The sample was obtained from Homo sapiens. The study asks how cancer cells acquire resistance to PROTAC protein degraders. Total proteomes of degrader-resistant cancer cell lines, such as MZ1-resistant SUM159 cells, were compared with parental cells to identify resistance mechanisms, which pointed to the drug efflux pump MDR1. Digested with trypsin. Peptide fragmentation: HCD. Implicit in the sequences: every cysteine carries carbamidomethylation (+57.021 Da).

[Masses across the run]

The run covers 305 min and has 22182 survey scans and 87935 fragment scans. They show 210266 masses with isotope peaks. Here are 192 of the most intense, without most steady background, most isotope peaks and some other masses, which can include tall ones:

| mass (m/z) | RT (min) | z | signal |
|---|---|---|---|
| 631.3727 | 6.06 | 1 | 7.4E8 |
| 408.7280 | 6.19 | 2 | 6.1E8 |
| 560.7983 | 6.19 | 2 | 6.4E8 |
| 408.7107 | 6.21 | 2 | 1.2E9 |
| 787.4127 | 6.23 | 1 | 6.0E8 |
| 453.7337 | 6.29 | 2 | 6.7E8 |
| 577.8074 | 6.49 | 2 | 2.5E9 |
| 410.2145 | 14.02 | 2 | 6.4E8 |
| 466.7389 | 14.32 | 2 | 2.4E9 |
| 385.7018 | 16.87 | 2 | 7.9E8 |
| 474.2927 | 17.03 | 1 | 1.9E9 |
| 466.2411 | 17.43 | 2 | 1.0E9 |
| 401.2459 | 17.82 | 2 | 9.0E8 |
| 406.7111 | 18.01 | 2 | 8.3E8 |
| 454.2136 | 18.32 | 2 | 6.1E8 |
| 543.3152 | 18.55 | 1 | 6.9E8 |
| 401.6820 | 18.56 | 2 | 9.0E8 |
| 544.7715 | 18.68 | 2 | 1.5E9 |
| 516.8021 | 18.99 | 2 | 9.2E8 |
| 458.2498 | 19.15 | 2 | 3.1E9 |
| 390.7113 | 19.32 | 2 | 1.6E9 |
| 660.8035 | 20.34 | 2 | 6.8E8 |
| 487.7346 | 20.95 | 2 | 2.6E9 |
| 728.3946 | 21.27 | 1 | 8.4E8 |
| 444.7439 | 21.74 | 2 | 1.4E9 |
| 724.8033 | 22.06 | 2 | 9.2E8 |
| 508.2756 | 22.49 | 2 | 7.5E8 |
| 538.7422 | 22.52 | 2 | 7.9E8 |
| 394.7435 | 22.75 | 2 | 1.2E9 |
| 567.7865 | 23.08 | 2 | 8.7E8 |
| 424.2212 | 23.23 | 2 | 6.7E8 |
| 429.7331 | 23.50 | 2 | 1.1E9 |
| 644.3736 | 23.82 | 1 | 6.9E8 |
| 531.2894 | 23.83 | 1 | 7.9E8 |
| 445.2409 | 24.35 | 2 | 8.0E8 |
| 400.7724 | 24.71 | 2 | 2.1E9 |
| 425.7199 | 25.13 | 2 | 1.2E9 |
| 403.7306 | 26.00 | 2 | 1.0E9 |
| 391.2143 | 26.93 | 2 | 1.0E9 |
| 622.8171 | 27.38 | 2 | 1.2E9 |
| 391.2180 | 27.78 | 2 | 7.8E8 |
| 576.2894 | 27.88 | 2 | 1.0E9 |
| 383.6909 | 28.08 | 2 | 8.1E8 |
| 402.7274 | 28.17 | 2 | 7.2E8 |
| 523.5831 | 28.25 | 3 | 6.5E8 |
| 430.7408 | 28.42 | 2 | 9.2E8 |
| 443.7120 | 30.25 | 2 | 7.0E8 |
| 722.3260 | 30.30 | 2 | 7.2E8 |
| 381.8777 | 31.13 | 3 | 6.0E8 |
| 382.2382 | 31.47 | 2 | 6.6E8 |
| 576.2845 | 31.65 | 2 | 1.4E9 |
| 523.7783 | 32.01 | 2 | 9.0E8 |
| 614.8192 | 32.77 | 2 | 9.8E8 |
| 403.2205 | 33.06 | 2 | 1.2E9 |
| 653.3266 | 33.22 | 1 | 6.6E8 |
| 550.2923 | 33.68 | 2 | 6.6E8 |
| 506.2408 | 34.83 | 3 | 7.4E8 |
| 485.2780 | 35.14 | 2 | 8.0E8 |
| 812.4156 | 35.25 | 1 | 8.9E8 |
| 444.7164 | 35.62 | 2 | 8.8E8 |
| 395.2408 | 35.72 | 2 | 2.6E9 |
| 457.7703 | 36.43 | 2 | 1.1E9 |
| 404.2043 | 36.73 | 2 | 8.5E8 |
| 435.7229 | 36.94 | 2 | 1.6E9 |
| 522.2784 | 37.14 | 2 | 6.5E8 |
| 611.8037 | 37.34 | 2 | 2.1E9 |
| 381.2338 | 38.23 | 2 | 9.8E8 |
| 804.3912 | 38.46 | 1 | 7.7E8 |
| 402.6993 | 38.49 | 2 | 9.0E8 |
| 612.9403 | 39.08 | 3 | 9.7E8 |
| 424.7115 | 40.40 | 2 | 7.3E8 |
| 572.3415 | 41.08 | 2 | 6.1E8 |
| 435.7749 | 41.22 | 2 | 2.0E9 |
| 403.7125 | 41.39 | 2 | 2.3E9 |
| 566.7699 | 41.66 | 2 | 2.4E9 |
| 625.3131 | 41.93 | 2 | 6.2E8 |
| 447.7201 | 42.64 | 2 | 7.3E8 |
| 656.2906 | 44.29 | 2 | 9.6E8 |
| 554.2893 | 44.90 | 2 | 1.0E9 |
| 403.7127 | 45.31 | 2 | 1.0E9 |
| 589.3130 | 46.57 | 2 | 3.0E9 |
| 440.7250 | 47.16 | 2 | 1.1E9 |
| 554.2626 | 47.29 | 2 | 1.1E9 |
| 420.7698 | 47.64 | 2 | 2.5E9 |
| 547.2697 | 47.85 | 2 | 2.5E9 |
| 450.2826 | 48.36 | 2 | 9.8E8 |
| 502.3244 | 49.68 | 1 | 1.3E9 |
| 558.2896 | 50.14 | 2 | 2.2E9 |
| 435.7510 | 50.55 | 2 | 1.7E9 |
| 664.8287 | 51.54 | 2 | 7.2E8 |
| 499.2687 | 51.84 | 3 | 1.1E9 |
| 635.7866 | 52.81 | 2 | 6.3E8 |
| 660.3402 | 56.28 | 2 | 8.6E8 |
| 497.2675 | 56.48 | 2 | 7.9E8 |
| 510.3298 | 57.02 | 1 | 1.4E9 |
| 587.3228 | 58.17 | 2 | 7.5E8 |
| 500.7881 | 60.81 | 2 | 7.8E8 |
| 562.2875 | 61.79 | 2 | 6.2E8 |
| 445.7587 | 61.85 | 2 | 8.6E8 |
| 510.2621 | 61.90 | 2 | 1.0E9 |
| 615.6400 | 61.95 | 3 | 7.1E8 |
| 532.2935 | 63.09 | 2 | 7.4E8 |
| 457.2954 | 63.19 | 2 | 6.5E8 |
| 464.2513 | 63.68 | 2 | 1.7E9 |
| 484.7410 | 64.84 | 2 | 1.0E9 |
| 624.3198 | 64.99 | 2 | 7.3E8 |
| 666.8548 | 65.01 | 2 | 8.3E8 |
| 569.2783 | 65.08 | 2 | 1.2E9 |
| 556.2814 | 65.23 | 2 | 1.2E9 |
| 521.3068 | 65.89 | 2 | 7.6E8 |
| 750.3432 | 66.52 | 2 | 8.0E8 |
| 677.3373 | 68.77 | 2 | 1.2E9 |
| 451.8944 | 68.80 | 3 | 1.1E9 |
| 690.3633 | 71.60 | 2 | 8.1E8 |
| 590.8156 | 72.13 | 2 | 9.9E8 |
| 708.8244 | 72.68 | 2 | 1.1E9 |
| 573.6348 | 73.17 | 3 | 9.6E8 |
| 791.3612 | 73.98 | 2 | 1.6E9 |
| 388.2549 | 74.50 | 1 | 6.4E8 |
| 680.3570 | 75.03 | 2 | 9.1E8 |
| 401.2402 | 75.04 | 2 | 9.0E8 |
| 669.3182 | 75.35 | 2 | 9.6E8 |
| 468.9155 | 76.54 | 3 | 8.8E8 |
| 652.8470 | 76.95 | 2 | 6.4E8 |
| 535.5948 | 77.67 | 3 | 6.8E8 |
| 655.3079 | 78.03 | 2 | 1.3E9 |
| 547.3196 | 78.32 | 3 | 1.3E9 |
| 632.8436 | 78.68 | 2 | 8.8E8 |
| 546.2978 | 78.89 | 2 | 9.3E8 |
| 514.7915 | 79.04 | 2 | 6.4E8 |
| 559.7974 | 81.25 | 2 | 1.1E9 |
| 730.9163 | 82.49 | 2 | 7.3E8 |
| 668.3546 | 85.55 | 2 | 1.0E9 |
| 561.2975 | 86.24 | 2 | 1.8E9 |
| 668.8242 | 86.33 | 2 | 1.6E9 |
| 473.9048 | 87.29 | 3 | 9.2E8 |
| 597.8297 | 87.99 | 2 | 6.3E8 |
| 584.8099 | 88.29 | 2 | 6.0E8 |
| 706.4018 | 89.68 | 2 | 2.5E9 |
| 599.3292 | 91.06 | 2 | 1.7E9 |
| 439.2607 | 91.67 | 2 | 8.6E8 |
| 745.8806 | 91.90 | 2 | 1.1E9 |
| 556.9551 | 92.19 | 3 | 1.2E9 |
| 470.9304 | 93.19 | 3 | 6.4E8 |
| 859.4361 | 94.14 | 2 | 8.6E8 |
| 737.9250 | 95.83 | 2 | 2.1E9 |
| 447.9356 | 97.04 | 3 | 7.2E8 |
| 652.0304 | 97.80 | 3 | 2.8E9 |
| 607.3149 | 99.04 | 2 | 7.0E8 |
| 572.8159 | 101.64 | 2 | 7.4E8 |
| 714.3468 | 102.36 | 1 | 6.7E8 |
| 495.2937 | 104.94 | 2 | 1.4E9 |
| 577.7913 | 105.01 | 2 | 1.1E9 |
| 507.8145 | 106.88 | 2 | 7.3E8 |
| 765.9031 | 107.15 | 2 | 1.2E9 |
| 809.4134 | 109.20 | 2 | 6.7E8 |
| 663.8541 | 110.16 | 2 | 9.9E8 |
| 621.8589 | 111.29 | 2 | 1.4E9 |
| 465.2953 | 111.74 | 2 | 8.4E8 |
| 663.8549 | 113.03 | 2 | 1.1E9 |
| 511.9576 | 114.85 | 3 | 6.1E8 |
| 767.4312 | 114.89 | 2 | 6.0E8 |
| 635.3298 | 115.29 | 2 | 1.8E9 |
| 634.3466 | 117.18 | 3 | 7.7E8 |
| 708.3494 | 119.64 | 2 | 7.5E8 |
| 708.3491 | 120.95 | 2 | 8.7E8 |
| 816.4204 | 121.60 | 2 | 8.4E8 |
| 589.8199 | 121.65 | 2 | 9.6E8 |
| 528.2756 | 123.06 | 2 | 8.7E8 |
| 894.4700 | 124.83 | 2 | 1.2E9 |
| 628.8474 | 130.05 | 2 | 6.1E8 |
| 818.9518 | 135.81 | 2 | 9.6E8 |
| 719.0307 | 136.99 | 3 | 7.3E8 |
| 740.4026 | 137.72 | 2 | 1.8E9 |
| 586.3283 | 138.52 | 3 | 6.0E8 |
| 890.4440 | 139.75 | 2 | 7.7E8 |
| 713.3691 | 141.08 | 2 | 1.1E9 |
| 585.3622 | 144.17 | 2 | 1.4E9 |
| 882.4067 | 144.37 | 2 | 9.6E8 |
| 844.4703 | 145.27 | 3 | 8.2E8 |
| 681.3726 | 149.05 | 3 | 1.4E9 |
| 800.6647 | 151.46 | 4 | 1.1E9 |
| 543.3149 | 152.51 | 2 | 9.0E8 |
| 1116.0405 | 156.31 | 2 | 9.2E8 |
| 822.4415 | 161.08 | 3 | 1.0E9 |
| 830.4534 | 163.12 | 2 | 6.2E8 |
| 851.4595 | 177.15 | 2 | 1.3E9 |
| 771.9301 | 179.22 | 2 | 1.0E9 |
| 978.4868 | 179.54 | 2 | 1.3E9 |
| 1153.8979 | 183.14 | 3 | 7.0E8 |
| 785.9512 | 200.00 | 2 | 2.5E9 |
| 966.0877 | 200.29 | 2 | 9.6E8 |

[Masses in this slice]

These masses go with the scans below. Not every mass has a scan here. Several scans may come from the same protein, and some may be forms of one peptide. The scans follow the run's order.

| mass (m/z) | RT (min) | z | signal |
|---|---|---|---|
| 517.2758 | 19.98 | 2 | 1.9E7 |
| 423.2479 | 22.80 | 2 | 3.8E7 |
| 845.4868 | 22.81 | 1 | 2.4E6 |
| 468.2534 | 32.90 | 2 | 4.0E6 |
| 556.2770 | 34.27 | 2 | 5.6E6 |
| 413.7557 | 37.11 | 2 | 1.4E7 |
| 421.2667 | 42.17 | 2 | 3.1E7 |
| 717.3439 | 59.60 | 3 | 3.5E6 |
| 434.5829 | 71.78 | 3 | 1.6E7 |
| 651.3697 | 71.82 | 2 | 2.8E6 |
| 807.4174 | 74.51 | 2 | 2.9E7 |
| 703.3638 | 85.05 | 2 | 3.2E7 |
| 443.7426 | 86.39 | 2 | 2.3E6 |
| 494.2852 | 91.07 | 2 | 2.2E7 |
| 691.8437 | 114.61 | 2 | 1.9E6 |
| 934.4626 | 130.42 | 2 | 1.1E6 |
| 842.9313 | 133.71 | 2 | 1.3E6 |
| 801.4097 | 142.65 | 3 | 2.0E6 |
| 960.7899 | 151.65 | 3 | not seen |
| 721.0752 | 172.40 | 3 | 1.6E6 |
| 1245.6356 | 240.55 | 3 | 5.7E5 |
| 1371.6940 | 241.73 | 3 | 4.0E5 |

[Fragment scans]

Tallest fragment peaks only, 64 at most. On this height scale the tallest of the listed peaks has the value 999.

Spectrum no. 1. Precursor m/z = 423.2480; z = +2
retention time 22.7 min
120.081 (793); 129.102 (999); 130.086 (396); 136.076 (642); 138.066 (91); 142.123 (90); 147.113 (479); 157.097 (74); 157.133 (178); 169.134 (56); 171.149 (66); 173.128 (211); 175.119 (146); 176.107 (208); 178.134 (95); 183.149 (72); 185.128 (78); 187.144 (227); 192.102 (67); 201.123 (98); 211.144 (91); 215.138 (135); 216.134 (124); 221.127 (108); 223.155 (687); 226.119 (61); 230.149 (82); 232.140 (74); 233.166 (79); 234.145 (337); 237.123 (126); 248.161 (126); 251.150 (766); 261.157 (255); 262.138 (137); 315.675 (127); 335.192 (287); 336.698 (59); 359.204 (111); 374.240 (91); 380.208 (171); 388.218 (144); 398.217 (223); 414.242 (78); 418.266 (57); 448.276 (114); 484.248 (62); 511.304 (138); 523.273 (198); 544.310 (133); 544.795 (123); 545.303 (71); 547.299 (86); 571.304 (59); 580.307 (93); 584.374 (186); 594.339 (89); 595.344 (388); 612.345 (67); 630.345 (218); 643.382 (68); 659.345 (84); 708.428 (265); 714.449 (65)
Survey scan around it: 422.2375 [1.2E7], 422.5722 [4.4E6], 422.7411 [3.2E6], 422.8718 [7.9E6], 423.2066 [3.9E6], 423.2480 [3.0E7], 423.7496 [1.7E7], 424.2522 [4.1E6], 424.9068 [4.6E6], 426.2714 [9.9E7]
Candidates, best first:
* HLFLTSK (90%)
Fragment matches:
y1-H2O: 129.102
Imm-F: 120.081
b2: 251.150
a2: 223.155
y1: 147.113
y1-NH3: 130.086
y5: 595.344
y2: 234.145
y3: 335.192
y6: 708.428
int(LF): 261.157
int(LT-CO): 187.144
b3: 398.217
b3-H2O: 380.208
b4: 511.304
int(LT): 215.138
y2-H2O: 216.134
y4: 448.276
b5-H2O: 594.339
int(LF-CO): 233.166
prec-H2O^2: 414.242
b5: 612.345

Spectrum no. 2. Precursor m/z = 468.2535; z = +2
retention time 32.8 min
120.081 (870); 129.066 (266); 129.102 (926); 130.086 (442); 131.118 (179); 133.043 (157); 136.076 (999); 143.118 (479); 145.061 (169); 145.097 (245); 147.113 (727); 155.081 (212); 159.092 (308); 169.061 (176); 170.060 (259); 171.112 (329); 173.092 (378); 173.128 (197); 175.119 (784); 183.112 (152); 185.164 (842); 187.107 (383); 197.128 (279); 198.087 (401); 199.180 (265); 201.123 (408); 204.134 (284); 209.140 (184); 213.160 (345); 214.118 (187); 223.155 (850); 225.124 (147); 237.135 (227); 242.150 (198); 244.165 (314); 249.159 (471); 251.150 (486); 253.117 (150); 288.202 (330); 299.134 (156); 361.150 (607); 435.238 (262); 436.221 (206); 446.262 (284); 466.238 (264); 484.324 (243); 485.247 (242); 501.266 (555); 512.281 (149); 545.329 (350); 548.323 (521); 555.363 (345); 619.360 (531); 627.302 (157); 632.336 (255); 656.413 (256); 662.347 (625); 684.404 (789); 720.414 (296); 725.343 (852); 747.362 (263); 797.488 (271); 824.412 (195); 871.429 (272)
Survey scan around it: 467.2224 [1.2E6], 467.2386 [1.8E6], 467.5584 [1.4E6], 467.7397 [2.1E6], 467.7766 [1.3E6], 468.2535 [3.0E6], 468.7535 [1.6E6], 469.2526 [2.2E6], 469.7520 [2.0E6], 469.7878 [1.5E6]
Candidates, best first:
* GSATALM(+15.99)IR (99%)
Protein: Small ribosomal subunit protein uS2m (MRPS2, Q9Y399)
Fragment matches:
y1: 175.119
b6: 501.266
y5: 619.360
y4: 548.323
b3-H2O: 198.087
y5-CH4SO: 555.363
y2: 288.202
y6: 720.414
y3: 435.238
y6-CH4SO: 656.413
y4-CH4SO: 484.324
b2: 145.061
b4-H2O: 299.134

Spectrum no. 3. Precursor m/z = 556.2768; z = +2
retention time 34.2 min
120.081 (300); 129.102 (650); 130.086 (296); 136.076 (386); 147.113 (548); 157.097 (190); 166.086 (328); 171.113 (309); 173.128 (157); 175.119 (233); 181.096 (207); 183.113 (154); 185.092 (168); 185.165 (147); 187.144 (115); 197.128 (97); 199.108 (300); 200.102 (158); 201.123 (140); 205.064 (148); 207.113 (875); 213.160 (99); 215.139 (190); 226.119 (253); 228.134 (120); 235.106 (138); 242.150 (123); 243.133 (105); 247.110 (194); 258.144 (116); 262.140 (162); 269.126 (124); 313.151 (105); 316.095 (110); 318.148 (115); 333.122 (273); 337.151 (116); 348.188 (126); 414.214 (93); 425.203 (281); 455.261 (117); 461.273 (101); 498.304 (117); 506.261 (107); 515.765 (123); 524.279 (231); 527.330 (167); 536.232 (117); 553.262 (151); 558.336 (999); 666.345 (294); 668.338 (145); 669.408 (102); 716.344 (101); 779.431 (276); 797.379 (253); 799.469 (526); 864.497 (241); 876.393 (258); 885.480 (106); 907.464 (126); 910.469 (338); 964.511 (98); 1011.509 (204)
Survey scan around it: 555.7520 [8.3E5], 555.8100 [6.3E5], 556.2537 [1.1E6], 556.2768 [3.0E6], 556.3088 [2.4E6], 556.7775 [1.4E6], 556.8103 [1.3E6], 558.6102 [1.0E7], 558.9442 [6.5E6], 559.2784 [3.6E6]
Candidates, best first:
* M(+15.99)GQIIQYDK (99%)
Protein: Probable E3 ubiquitin-protein ligase HERC4 (HERC4, Q5GLZ8)
Fragment matches:
y1-H2O: 129.102
y1: 147.113
Imm-Y: 136.076
y1-NH3: 130.086
y5: 666.345
y3: 425.203
y6: 779.431
b3: 333.122
prec-CH4SO^2: 524.279
y2: 262.140
y4: 553.262
b2: 205.064
b3-CH4SO: 269.126
y4-NH3: 536.232
b3-NH3: 316.095
y8: 964.511

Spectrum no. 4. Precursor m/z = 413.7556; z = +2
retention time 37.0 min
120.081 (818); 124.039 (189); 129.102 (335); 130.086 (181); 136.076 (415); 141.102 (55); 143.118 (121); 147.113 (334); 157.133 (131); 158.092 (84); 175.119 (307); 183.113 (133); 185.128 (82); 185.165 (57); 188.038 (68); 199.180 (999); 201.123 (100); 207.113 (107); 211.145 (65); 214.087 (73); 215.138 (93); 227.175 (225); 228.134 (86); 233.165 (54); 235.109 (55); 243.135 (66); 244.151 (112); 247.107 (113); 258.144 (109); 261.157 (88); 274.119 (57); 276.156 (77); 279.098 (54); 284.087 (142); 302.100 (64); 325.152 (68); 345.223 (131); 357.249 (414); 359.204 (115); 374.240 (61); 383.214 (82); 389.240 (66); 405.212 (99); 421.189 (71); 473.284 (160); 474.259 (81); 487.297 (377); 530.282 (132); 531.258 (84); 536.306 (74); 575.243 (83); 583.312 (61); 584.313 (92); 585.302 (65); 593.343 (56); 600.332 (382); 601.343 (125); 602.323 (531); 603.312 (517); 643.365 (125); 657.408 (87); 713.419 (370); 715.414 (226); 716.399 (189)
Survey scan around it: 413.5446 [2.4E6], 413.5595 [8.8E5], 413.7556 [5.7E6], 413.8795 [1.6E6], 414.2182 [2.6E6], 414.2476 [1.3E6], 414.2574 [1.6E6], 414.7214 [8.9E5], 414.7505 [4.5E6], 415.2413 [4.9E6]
Candidates, best first:
* ILNEPLK (95%)
Protein: Small ribosomal subunit protein uS2m (MRPS2, Q9Y399)
Fragment matches:
a2: 199.180
y3: 357.249
y5: 600.332
y6: 713.419
y1-H2O: 129.102
y1: 147.113
b2: 227.175
y1-NH3: 130.086
y5-NH3: 583.312

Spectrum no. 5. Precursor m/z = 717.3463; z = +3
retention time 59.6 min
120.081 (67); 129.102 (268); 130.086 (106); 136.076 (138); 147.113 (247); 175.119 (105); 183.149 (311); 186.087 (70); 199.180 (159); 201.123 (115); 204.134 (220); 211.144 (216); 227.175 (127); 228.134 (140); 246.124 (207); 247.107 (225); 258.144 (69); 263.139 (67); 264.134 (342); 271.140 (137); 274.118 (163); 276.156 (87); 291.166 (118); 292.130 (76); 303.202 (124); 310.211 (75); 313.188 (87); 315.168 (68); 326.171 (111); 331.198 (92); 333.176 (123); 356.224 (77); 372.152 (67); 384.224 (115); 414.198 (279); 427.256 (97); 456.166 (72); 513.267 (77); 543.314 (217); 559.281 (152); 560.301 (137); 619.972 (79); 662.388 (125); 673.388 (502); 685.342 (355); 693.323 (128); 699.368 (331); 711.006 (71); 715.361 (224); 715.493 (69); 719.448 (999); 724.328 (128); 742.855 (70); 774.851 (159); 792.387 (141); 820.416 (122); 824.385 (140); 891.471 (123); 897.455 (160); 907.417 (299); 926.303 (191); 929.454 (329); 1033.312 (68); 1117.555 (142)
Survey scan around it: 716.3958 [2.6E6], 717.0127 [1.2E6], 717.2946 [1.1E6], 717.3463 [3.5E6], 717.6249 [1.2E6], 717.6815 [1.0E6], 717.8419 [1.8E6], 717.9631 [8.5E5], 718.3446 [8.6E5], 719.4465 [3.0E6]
Candidates, best first:
* QYPLVTPNEERNVM(+15.99)EEGK with an M+1 precursor (90%)
Protein: Coatomer subunit beta' (COPB2, P35606)
Fragment matches:
a2: 264.134
y16^2: 929.454
y1-H2O: 129.102
y1: 147.113
y2: 204.134
b2-H2O: 274.118
y16-CH4SO^2: 897.455
y13^2: 774.851
y14-CH4SO^2: 792.387
y14^2: 824.385
Imm-Y: 136.076
y12^2: 724.328
y3: 333.176
y1-NH3: 130.086
y16^3: 619.972
b2: 292.130
int(PLV): 310.211
prec-H2O^3: 711.006
y13-CH4SO^2: 742.855
y3-H2O: 315.168
b3-NH3: 372.152

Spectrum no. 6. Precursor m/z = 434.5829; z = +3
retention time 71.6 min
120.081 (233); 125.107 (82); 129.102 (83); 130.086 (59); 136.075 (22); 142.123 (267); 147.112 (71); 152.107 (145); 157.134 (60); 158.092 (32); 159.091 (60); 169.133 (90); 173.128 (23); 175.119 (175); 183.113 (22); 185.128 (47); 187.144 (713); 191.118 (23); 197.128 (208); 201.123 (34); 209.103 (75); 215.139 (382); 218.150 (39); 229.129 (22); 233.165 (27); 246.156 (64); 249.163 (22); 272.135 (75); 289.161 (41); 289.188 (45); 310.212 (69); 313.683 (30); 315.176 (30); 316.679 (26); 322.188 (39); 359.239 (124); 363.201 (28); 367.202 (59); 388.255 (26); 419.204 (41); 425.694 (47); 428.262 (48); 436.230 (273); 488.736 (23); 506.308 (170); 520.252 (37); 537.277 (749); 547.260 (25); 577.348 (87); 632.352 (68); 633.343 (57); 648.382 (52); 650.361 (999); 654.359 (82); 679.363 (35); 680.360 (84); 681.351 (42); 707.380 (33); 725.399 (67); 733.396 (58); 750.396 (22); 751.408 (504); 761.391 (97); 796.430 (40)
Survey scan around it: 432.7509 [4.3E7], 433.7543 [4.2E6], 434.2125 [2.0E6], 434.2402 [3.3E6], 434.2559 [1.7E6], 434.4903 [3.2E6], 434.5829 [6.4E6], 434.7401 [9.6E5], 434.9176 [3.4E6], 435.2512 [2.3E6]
Candidates, best first:
* TGRLPEAAFLAR (99%)
Protein: Coatomer subunit beta' (COPB2, P35606)
Fragment matches:
Imm-F: 120.081
y1: 175.119
y4: 506.308
y3: 359.239
y5: 577.348
b6: 654.359
b7: 725.399
y2: 246.156
y6: 648.382
b4: 428.262
b8: 796.430
b7-H2O: 707.380
b3^2: 158.092
b3: 315.176
b7^2: 363.201
y2-NH3: 229.129

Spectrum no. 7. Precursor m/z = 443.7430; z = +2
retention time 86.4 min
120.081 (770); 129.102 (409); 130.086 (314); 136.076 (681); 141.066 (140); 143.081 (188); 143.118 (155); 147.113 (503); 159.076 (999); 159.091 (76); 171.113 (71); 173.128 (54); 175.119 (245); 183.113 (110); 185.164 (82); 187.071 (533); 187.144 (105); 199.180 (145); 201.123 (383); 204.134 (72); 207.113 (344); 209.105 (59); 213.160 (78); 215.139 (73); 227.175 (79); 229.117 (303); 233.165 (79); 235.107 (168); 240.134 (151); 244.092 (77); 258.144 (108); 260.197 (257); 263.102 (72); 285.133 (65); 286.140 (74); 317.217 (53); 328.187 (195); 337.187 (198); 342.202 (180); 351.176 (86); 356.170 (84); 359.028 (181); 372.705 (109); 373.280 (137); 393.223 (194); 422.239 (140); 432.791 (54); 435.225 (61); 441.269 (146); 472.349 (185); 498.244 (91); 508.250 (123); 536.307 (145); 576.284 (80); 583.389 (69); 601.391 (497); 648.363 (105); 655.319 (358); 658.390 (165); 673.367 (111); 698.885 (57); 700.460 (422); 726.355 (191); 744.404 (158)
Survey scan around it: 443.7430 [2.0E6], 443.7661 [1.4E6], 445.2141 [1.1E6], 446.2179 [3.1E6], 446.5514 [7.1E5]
Candidates, best first:
* (+43.01)-VAHFLEK (75%)
Protein: Coatomer subunit beta' (COPB2, P35606), if the peptide is right
Fragment matches:
Imm-F: 120.081
y1: 147.113
y1-H2O: 129.102
y1-NH3: 130.086
y5^2: 337.187
b1: 143.081
y6: 744.404
y4: 536.307
y5: 673.367
y6^2: 372.705
y2-H2O: 258.144
b4: 498.244
b3: 351.176
int(AHF): 356.170
prec-NH3^2: 435.225

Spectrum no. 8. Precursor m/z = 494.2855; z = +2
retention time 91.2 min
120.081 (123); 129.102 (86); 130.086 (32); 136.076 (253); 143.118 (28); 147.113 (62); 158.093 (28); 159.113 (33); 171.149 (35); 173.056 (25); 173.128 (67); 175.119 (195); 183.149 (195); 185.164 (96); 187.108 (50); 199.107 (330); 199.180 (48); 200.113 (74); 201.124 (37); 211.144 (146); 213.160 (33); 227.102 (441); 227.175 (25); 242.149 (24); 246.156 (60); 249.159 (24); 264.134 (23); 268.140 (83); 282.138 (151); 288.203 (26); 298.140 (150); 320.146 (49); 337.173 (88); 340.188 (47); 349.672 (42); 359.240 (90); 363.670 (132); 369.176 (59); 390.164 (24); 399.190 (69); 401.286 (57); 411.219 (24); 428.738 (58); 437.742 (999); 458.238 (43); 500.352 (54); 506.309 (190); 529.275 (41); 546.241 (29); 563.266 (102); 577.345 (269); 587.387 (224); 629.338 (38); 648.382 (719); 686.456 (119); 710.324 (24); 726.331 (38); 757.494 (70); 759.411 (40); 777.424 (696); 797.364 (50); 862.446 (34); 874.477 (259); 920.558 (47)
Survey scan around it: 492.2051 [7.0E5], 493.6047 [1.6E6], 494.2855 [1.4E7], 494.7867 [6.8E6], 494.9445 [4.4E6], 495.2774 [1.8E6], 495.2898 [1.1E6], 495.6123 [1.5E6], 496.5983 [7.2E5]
Compared with scan 6, the neutral mass is about 314.17 Da lighter. The peaks in common include that scan's y1, y2, y3, y4, y5 and y6. Shifted by that mass: scan 6's b6 to 340.188 (b3 here), b7 to 411.219 (b4 here).
Candidates, best first:
* LPEAAFLAR (99%)
Protein: Coatomer subunit beta' (COPB2, P35606)
Fragment matches:
y8^2: 437.742
y6: 648.382
y7: 777.424
int(PE): 227.102
int(PE-CO): 199.107
y5: 577.345
y8: 874.477
y1: 175.119
a2: 183.149
y4: 506.309
int(PEA): 298.140
b2: 211.144
Imm-F: 120.081
y3: 359.240
int(PE-CO) M+1: 200.113
y2: 246.156
int(PEAA): 369.176
y8-H2O^2: 428.738
b3: 340.188
y7-H2O: 759.411
y1-NH3: 158.093
b4: 411.219

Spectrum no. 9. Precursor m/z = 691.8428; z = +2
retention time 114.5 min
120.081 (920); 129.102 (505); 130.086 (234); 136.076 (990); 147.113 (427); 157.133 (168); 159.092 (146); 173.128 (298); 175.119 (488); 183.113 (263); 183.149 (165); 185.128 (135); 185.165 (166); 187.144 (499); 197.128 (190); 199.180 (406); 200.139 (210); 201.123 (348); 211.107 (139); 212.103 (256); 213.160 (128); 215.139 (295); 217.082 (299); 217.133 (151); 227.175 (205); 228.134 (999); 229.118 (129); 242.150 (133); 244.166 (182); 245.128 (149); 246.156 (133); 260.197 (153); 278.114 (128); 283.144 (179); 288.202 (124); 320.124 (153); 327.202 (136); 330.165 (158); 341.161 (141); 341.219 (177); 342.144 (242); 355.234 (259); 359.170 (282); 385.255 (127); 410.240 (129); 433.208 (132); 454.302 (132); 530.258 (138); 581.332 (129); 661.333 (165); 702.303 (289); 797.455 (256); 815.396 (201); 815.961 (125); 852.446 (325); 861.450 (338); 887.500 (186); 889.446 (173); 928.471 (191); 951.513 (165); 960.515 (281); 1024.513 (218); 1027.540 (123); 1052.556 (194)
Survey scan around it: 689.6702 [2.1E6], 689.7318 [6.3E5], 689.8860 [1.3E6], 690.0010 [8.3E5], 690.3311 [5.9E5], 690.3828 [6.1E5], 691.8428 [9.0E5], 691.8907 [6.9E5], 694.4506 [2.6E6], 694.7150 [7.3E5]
Candidates, best first:
* NPFYSLEM(+15.99)PIR (99%)
Protein: Trafficking protein particle complex subunit 4 (TRAPPC4, Q9Y296)
Fragment matches:
Imm-Y: 136.076
Imm-F: 120.081
y1: 175.119
y7: 861.450
b3: 359.170
y8-CH4SO: 960.515
y7-CH4SO: 797.455
b2: 212.103
b3-NH3: 342.144
y8: 1024.513
y5: 661.333
int(SLE): 330.165
b3-H2O: 341.161
y3: 385.255
y2: 288.202

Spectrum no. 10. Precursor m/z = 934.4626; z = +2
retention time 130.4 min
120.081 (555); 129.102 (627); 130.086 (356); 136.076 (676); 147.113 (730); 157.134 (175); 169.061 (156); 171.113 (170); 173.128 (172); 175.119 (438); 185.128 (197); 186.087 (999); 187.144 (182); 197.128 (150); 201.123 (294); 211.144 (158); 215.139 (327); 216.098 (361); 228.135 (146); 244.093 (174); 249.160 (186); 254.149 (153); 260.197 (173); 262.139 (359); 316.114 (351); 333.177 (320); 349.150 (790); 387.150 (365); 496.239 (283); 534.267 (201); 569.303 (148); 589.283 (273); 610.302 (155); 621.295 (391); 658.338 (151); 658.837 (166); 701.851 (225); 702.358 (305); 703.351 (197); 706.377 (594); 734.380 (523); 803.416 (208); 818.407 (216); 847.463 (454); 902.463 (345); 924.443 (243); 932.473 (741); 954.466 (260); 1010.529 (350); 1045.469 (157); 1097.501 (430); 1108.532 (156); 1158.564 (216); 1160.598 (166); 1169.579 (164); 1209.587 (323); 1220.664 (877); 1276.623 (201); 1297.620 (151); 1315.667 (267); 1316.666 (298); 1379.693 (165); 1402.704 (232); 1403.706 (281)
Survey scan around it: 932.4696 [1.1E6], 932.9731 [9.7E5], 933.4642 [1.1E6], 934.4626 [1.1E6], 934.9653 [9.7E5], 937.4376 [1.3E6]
Candidates, best first:
* ALNSDM(+15.99)PLYILSSSQGR (99%)
Protein: Nonsense-mediated mRNA decay factor SMG8 (SMG8, Q8ND04)
Fragment matches:
y11: 1220.664
Imm-Y: 136.076
y7: 734.380
y8: 847.463
y1: 175.119
y6: 621.295
y9: 1010.529
prec-CH4SO^2: 902.463
b12-H2O: 1316.666
y5: 534.267
b2: 185.128
a2: 157.134

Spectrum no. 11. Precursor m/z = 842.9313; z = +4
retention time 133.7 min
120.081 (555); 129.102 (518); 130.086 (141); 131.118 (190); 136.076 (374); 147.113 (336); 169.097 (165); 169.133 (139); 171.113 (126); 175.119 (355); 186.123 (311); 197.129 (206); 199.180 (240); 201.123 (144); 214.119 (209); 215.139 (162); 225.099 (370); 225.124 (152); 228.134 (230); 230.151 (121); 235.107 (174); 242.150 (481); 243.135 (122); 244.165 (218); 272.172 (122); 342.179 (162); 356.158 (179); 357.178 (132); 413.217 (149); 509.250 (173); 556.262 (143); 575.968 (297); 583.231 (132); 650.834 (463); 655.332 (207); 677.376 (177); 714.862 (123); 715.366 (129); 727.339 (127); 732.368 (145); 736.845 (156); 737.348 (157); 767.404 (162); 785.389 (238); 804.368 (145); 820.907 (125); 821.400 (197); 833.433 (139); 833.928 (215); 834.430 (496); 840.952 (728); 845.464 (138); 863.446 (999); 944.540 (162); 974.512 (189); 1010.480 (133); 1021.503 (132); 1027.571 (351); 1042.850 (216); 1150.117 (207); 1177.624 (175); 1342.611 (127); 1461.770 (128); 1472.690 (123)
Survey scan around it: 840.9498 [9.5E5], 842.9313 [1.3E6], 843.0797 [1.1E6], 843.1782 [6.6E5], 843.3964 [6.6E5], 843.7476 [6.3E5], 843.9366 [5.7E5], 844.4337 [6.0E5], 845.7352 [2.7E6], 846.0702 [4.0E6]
Candidates, best first:
* LQDM(+15.99)LANLRDVDELPSLQPSVGSPSRPSSSR with an M+1 precursor (55%)
Protein: Striatin (STRN, O43815), if the peptide is right
Fragment matches:
y17^2: 863.446
b2: 242.150
y13^2: 650.834
y1: 175.119
y17^3: 575.968
y29^3: 1042.850
b2-NH3: 225.124
b3: 357.178
y14^2 M+1: 715.366
y14^2: 714.862

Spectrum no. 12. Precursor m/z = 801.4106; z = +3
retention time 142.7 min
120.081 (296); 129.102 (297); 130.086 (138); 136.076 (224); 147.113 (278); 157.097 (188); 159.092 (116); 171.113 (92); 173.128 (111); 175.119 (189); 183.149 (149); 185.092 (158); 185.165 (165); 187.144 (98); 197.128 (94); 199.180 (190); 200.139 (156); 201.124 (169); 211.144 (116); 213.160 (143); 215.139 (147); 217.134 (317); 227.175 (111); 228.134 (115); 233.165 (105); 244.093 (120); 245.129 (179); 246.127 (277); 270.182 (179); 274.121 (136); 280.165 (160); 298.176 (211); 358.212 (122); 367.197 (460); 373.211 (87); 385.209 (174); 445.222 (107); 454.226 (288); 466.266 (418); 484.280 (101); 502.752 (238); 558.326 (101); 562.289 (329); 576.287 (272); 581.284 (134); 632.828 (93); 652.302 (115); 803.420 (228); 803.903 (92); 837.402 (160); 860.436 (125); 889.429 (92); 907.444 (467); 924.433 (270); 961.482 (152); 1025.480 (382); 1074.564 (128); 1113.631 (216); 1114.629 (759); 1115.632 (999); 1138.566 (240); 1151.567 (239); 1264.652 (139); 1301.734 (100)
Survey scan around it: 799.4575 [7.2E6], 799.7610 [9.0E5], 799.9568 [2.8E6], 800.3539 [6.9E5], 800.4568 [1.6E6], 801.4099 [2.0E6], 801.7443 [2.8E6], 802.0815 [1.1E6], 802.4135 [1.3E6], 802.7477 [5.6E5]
Candidates, best first:
* CIAVHPTQPFILTSSDDM(+15.99)LIK (99%)
Protein: Coatomer subunit beta' (COPB2, P35606)
Fragment matches:
b8: 907.444
y9: 1025.480
y1-H2O: 129.102
Imm-F: 120.081
b8^2: 454.226
y1: 147.113
a2: 246.127
b10^2: 576.287
y8: 924.433
y10: 1138.566
b10: 1151.567
b9^2: 502.752
y14-H2O^2: 803.420
y7: 837.402
y9-CH4SO: 961.482
b11: 1264.652
y1-NH3: 130.086
b2: 274.121
b5: 581.284
y10-CH4SO: 1074.564
y8-CH4SO: 860.436
int(PFI): 358.212
b8-H2O^2: 445.222
y3^2: 187.144
b11^2: 632.828
b8-H2O: 889.429
y14-NH3^2: 803.903

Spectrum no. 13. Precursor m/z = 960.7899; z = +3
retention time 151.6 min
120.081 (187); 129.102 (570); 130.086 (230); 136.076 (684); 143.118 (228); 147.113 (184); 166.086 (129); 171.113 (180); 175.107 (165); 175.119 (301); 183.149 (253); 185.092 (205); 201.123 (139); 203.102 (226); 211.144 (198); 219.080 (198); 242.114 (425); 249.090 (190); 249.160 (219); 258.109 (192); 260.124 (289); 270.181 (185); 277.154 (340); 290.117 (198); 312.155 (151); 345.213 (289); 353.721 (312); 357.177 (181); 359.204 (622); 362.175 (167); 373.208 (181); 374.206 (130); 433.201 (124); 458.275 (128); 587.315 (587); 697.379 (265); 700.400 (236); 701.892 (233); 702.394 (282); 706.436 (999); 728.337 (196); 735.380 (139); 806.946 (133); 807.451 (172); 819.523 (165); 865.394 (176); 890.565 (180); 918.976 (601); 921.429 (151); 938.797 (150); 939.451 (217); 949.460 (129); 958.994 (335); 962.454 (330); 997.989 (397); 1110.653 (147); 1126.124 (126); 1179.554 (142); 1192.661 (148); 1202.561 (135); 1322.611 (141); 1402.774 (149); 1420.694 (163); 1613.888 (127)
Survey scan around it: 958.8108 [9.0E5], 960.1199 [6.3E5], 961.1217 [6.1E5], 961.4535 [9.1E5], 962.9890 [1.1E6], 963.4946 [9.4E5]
Candidates, best first: unidentified

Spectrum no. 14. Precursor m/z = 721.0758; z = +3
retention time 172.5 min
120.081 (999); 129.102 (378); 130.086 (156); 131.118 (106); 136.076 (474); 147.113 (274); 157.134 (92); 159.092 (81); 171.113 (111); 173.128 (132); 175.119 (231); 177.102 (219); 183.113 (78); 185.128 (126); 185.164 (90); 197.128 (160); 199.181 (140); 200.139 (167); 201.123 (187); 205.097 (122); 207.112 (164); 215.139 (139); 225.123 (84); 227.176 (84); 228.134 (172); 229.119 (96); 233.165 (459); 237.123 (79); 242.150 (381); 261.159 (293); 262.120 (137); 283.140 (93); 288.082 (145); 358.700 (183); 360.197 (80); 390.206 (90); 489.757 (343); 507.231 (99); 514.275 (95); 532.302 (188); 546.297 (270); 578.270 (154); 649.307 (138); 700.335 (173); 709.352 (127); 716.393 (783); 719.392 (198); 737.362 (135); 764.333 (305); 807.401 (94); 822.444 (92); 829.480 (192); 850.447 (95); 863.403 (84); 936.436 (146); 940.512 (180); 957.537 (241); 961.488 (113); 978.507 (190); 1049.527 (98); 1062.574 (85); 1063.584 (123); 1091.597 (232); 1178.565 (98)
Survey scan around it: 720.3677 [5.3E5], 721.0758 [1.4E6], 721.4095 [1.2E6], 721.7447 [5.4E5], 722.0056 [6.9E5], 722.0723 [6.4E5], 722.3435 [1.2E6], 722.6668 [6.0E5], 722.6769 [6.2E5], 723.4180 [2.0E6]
Candidates, best first:
* LQPHLLEM(+15.99)LIQLPANSVTK (90%)
Protein: GPI-anchor transamidase component PIGT (PIGT, Q969N2)
Fragment matches:
y7: 716.393
b2: 242.150
y1-H2O: 129.102
b8^2: 489.757
y1: 147.113
b9^2: 546.297
y9: 957.537
b9: 1091.597
y8: 829.480
b8: 978.507
y7^2: 358.700
y9-NH3: 940.512
y1-NH3: 130.086
int(PHLLEM(+15.99)): 737.362
b8-NH3: 961.488
int(PAN): 283.140
b2-NH3: 225.123

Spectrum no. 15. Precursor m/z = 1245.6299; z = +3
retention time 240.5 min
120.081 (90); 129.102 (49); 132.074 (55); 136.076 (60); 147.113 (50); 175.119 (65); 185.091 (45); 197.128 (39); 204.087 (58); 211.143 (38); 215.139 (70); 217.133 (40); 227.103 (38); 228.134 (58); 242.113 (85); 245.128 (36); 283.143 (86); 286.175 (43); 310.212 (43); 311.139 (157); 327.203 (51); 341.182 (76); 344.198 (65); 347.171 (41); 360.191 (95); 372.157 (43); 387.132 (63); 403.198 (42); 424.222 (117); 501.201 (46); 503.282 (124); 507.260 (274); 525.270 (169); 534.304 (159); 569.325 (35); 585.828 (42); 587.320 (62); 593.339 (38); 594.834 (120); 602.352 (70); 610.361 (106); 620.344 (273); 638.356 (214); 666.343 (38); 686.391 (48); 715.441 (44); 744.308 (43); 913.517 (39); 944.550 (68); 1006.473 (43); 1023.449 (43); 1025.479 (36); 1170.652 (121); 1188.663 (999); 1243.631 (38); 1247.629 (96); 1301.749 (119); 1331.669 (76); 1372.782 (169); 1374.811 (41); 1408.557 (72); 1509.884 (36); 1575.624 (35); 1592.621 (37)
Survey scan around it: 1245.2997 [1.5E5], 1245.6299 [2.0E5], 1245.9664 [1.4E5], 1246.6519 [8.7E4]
Candidates, best first:
* FYLTLPECPLM(+15.99)SDSNNFTTIAIPFGTALVNLEK with an M+2 precursor (80%)
Protein: Probable E3 ubiquitin-protein ligase HERC4 (HERC4, Q5GLZ8), if the peptide is right
Fragment matches:
y11: 1188.663
b4-H2O: 507.260
b5-H2O: 620.344
b5: 638.356
y13: 1372.782
b4: 525.270
b2: 311.139
y4: 503.282
y11-H2O: 1170.652
y11^2: 594.834
y12: 1301.749
b3: 424.222
a5: 610.361
Imm-F: 120.081
a2: 283.143
int(LT): 215.139
y5: 602.352
y9: 944.550
int(PEC): 387.132
int(PFGTAL): 587.320
Imm-Y: 136.076
int(NL): 228.134
int(LVN): 327.203
y1: 147.113
y1-H2O: 129.102
y6: 715.441
int(PECPLM(+15.99)): 744.308
int(TIA): 286.175
b8-H2O: 1006.473
y11-H2O^2: 585.828
int(PFGT): 403.198
int(PF-CO): 217.133
int(LT-H2O): 197.128
int(LP): 211.143
int(PE): 227.103
int(PF): 245.128

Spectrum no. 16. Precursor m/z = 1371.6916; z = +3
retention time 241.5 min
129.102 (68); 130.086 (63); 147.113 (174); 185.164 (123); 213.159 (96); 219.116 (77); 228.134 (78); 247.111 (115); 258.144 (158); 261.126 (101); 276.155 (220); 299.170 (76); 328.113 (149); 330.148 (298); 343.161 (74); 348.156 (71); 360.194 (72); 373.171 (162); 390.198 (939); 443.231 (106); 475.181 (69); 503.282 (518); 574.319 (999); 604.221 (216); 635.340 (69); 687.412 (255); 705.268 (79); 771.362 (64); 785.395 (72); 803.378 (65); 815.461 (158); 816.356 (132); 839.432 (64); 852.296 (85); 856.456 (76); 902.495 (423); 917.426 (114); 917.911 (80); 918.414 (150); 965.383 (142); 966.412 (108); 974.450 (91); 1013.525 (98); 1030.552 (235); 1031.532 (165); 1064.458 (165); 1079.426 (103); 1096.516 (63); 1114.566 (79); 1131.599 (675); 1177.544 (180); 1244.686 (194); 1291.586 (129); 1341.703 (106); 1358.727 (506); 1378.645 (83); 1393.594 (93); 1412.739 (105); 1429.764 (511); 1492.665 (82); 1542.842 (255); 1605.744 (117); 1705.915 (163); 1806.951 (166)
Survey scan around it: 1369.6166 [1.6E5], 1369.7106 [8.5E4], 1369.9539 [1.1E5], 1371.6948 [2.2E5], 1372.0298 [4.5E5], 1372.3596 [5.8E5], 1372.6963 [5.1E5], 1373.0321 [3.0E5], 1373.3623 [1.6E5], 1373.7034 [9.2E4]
Candidates, best first:
* IVPDDFETM(+15.99)LNSNINDLLM(+15.99)VTYLANLTQSQIALNEK (99%)
Protein: Eukaryotic translation initiation factor 3 subunit F (EIF3F, O00303)
Fragment matches:
y5: 574.319
y3: 390.198
y10: 1131.599
y4: 503.282
y13: 1429.764
y12: 1358.727
y8: 902.495
int(M(+15.99)VT-H2O): 330.148
y14: 1542.842
y9: 1030.552
y2: 276.155
int(PDDFE): 604.221
y11: 1244.686
b10: 1177.544
y1: 147.113
y16: 1806.951
b9: 1064.458
y15: 1705.915
y3-NH3: 373.171
y7: 815.461
y2-H2O: 258.144
int(PDD): 328.113
b11: 1291.586
a2: 185.164
b14: 1605.744
int(M(+15.99)V): 247.111
b8: 917.426
y12-NH3: 1341.703
y13-NH3: 1412.739
int(M(+15.99)L): 261.126
y9-NH3: 1013.525
b2: 213.159
b13: 1492.665
y10-NH3: 1114.566
int(PDDFET): 705.268
int(LN): 228.134
int(M(+15.99)V-CO): 219.116
int(LAN): 299.170
int(IND): 343.161
int(LM(+15.99)V): 360.194
int(M(+15.99)VT): 348.156
int(PDDF): 475.181
y1-H2O: 129.102
y1-NH3: 130.086

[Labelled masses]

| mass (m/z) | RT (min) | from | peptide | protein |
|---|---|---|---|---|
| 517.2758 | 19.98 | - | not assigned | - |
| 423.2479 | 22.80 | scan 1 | HLFLTSK | - |
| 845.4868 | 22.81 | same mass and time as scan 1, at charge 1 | HLFLTSK | - |
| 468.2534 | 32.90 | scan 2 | GSATALM(+15.99)IR | MRPS2 |
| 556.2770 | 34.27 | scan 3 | M(+15.99)GQIIQYDK | HERC4 |
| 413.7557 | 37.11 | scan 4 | ILNEPLK | MRPS2 |
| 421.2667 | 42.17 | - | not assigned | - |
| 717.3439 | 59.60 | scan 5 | QYPLVTPNEERNVM(+15.99)EEGK with an M+1 precursor | COPB2 |
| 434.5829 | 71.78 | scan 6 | TGRLPEAAFLAR | COPB2 |
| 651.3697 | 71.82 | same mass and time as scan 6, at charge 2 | TGRLPEAAFLAR | COPB2 |
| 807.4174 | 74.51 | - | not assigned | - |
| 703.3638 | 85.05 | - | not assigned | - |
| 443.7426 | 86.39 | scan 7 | (+43.01)-VAHFLEK (uncertain) | COPB2, if the peptide is right |
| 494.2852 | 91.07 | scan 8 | LPEAAFLAR | COPB2 |
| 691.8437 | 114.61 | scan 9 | NPFYSLEM(+15.99)PIR | TRAPPC4 |
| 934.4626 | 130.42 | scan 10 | ALNSDM(+15.99)PLYILSSSQGR | SMG8 |
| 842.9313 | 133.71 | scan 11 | LQDM(+15.99)LANLRDVDELPSLQPSVGSPSRPSSSR with an M+1 precursor (uncertain) | STRN, if the peptide is right |
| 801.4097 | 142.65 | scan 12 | CIAVHPTQPFILTSSDDM(+15.99)LIK | COPB2 |
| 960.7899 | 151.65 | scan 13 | not assigned | - |
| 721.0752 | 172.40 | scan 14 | LQPHLLEM(+15.99)LIQLPANSVTK | PIGT |
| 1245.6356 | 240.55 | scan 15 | FYLTLPECPLM(+15.99)SDSNNFTTIAIPFGTALVNLEK with an M+2 precursor (uncertain) | HERC4, if the peptide is right |
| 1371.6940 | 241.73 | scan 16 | IVPDDFETM(+15.99)LNSNINDLLM(+15.99)VTYLANLTQSQIALNEK | EIF3F |

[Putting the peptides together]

- Scans 2 and 4: 2 peptides of Small ribosomal subunit protein uS2m (MRPS2, Q9Y399). These scans cover residues 42-50 and 62-68 of its 296 residues.
- Scans 5, 6, 8 and 12: 4 peptides of Coatomer subunit beta' (COPB2, P35606). These scans cover residues 104-124, 748-759 and 823-840 of its 906 residues. Scan 7 may belong here too.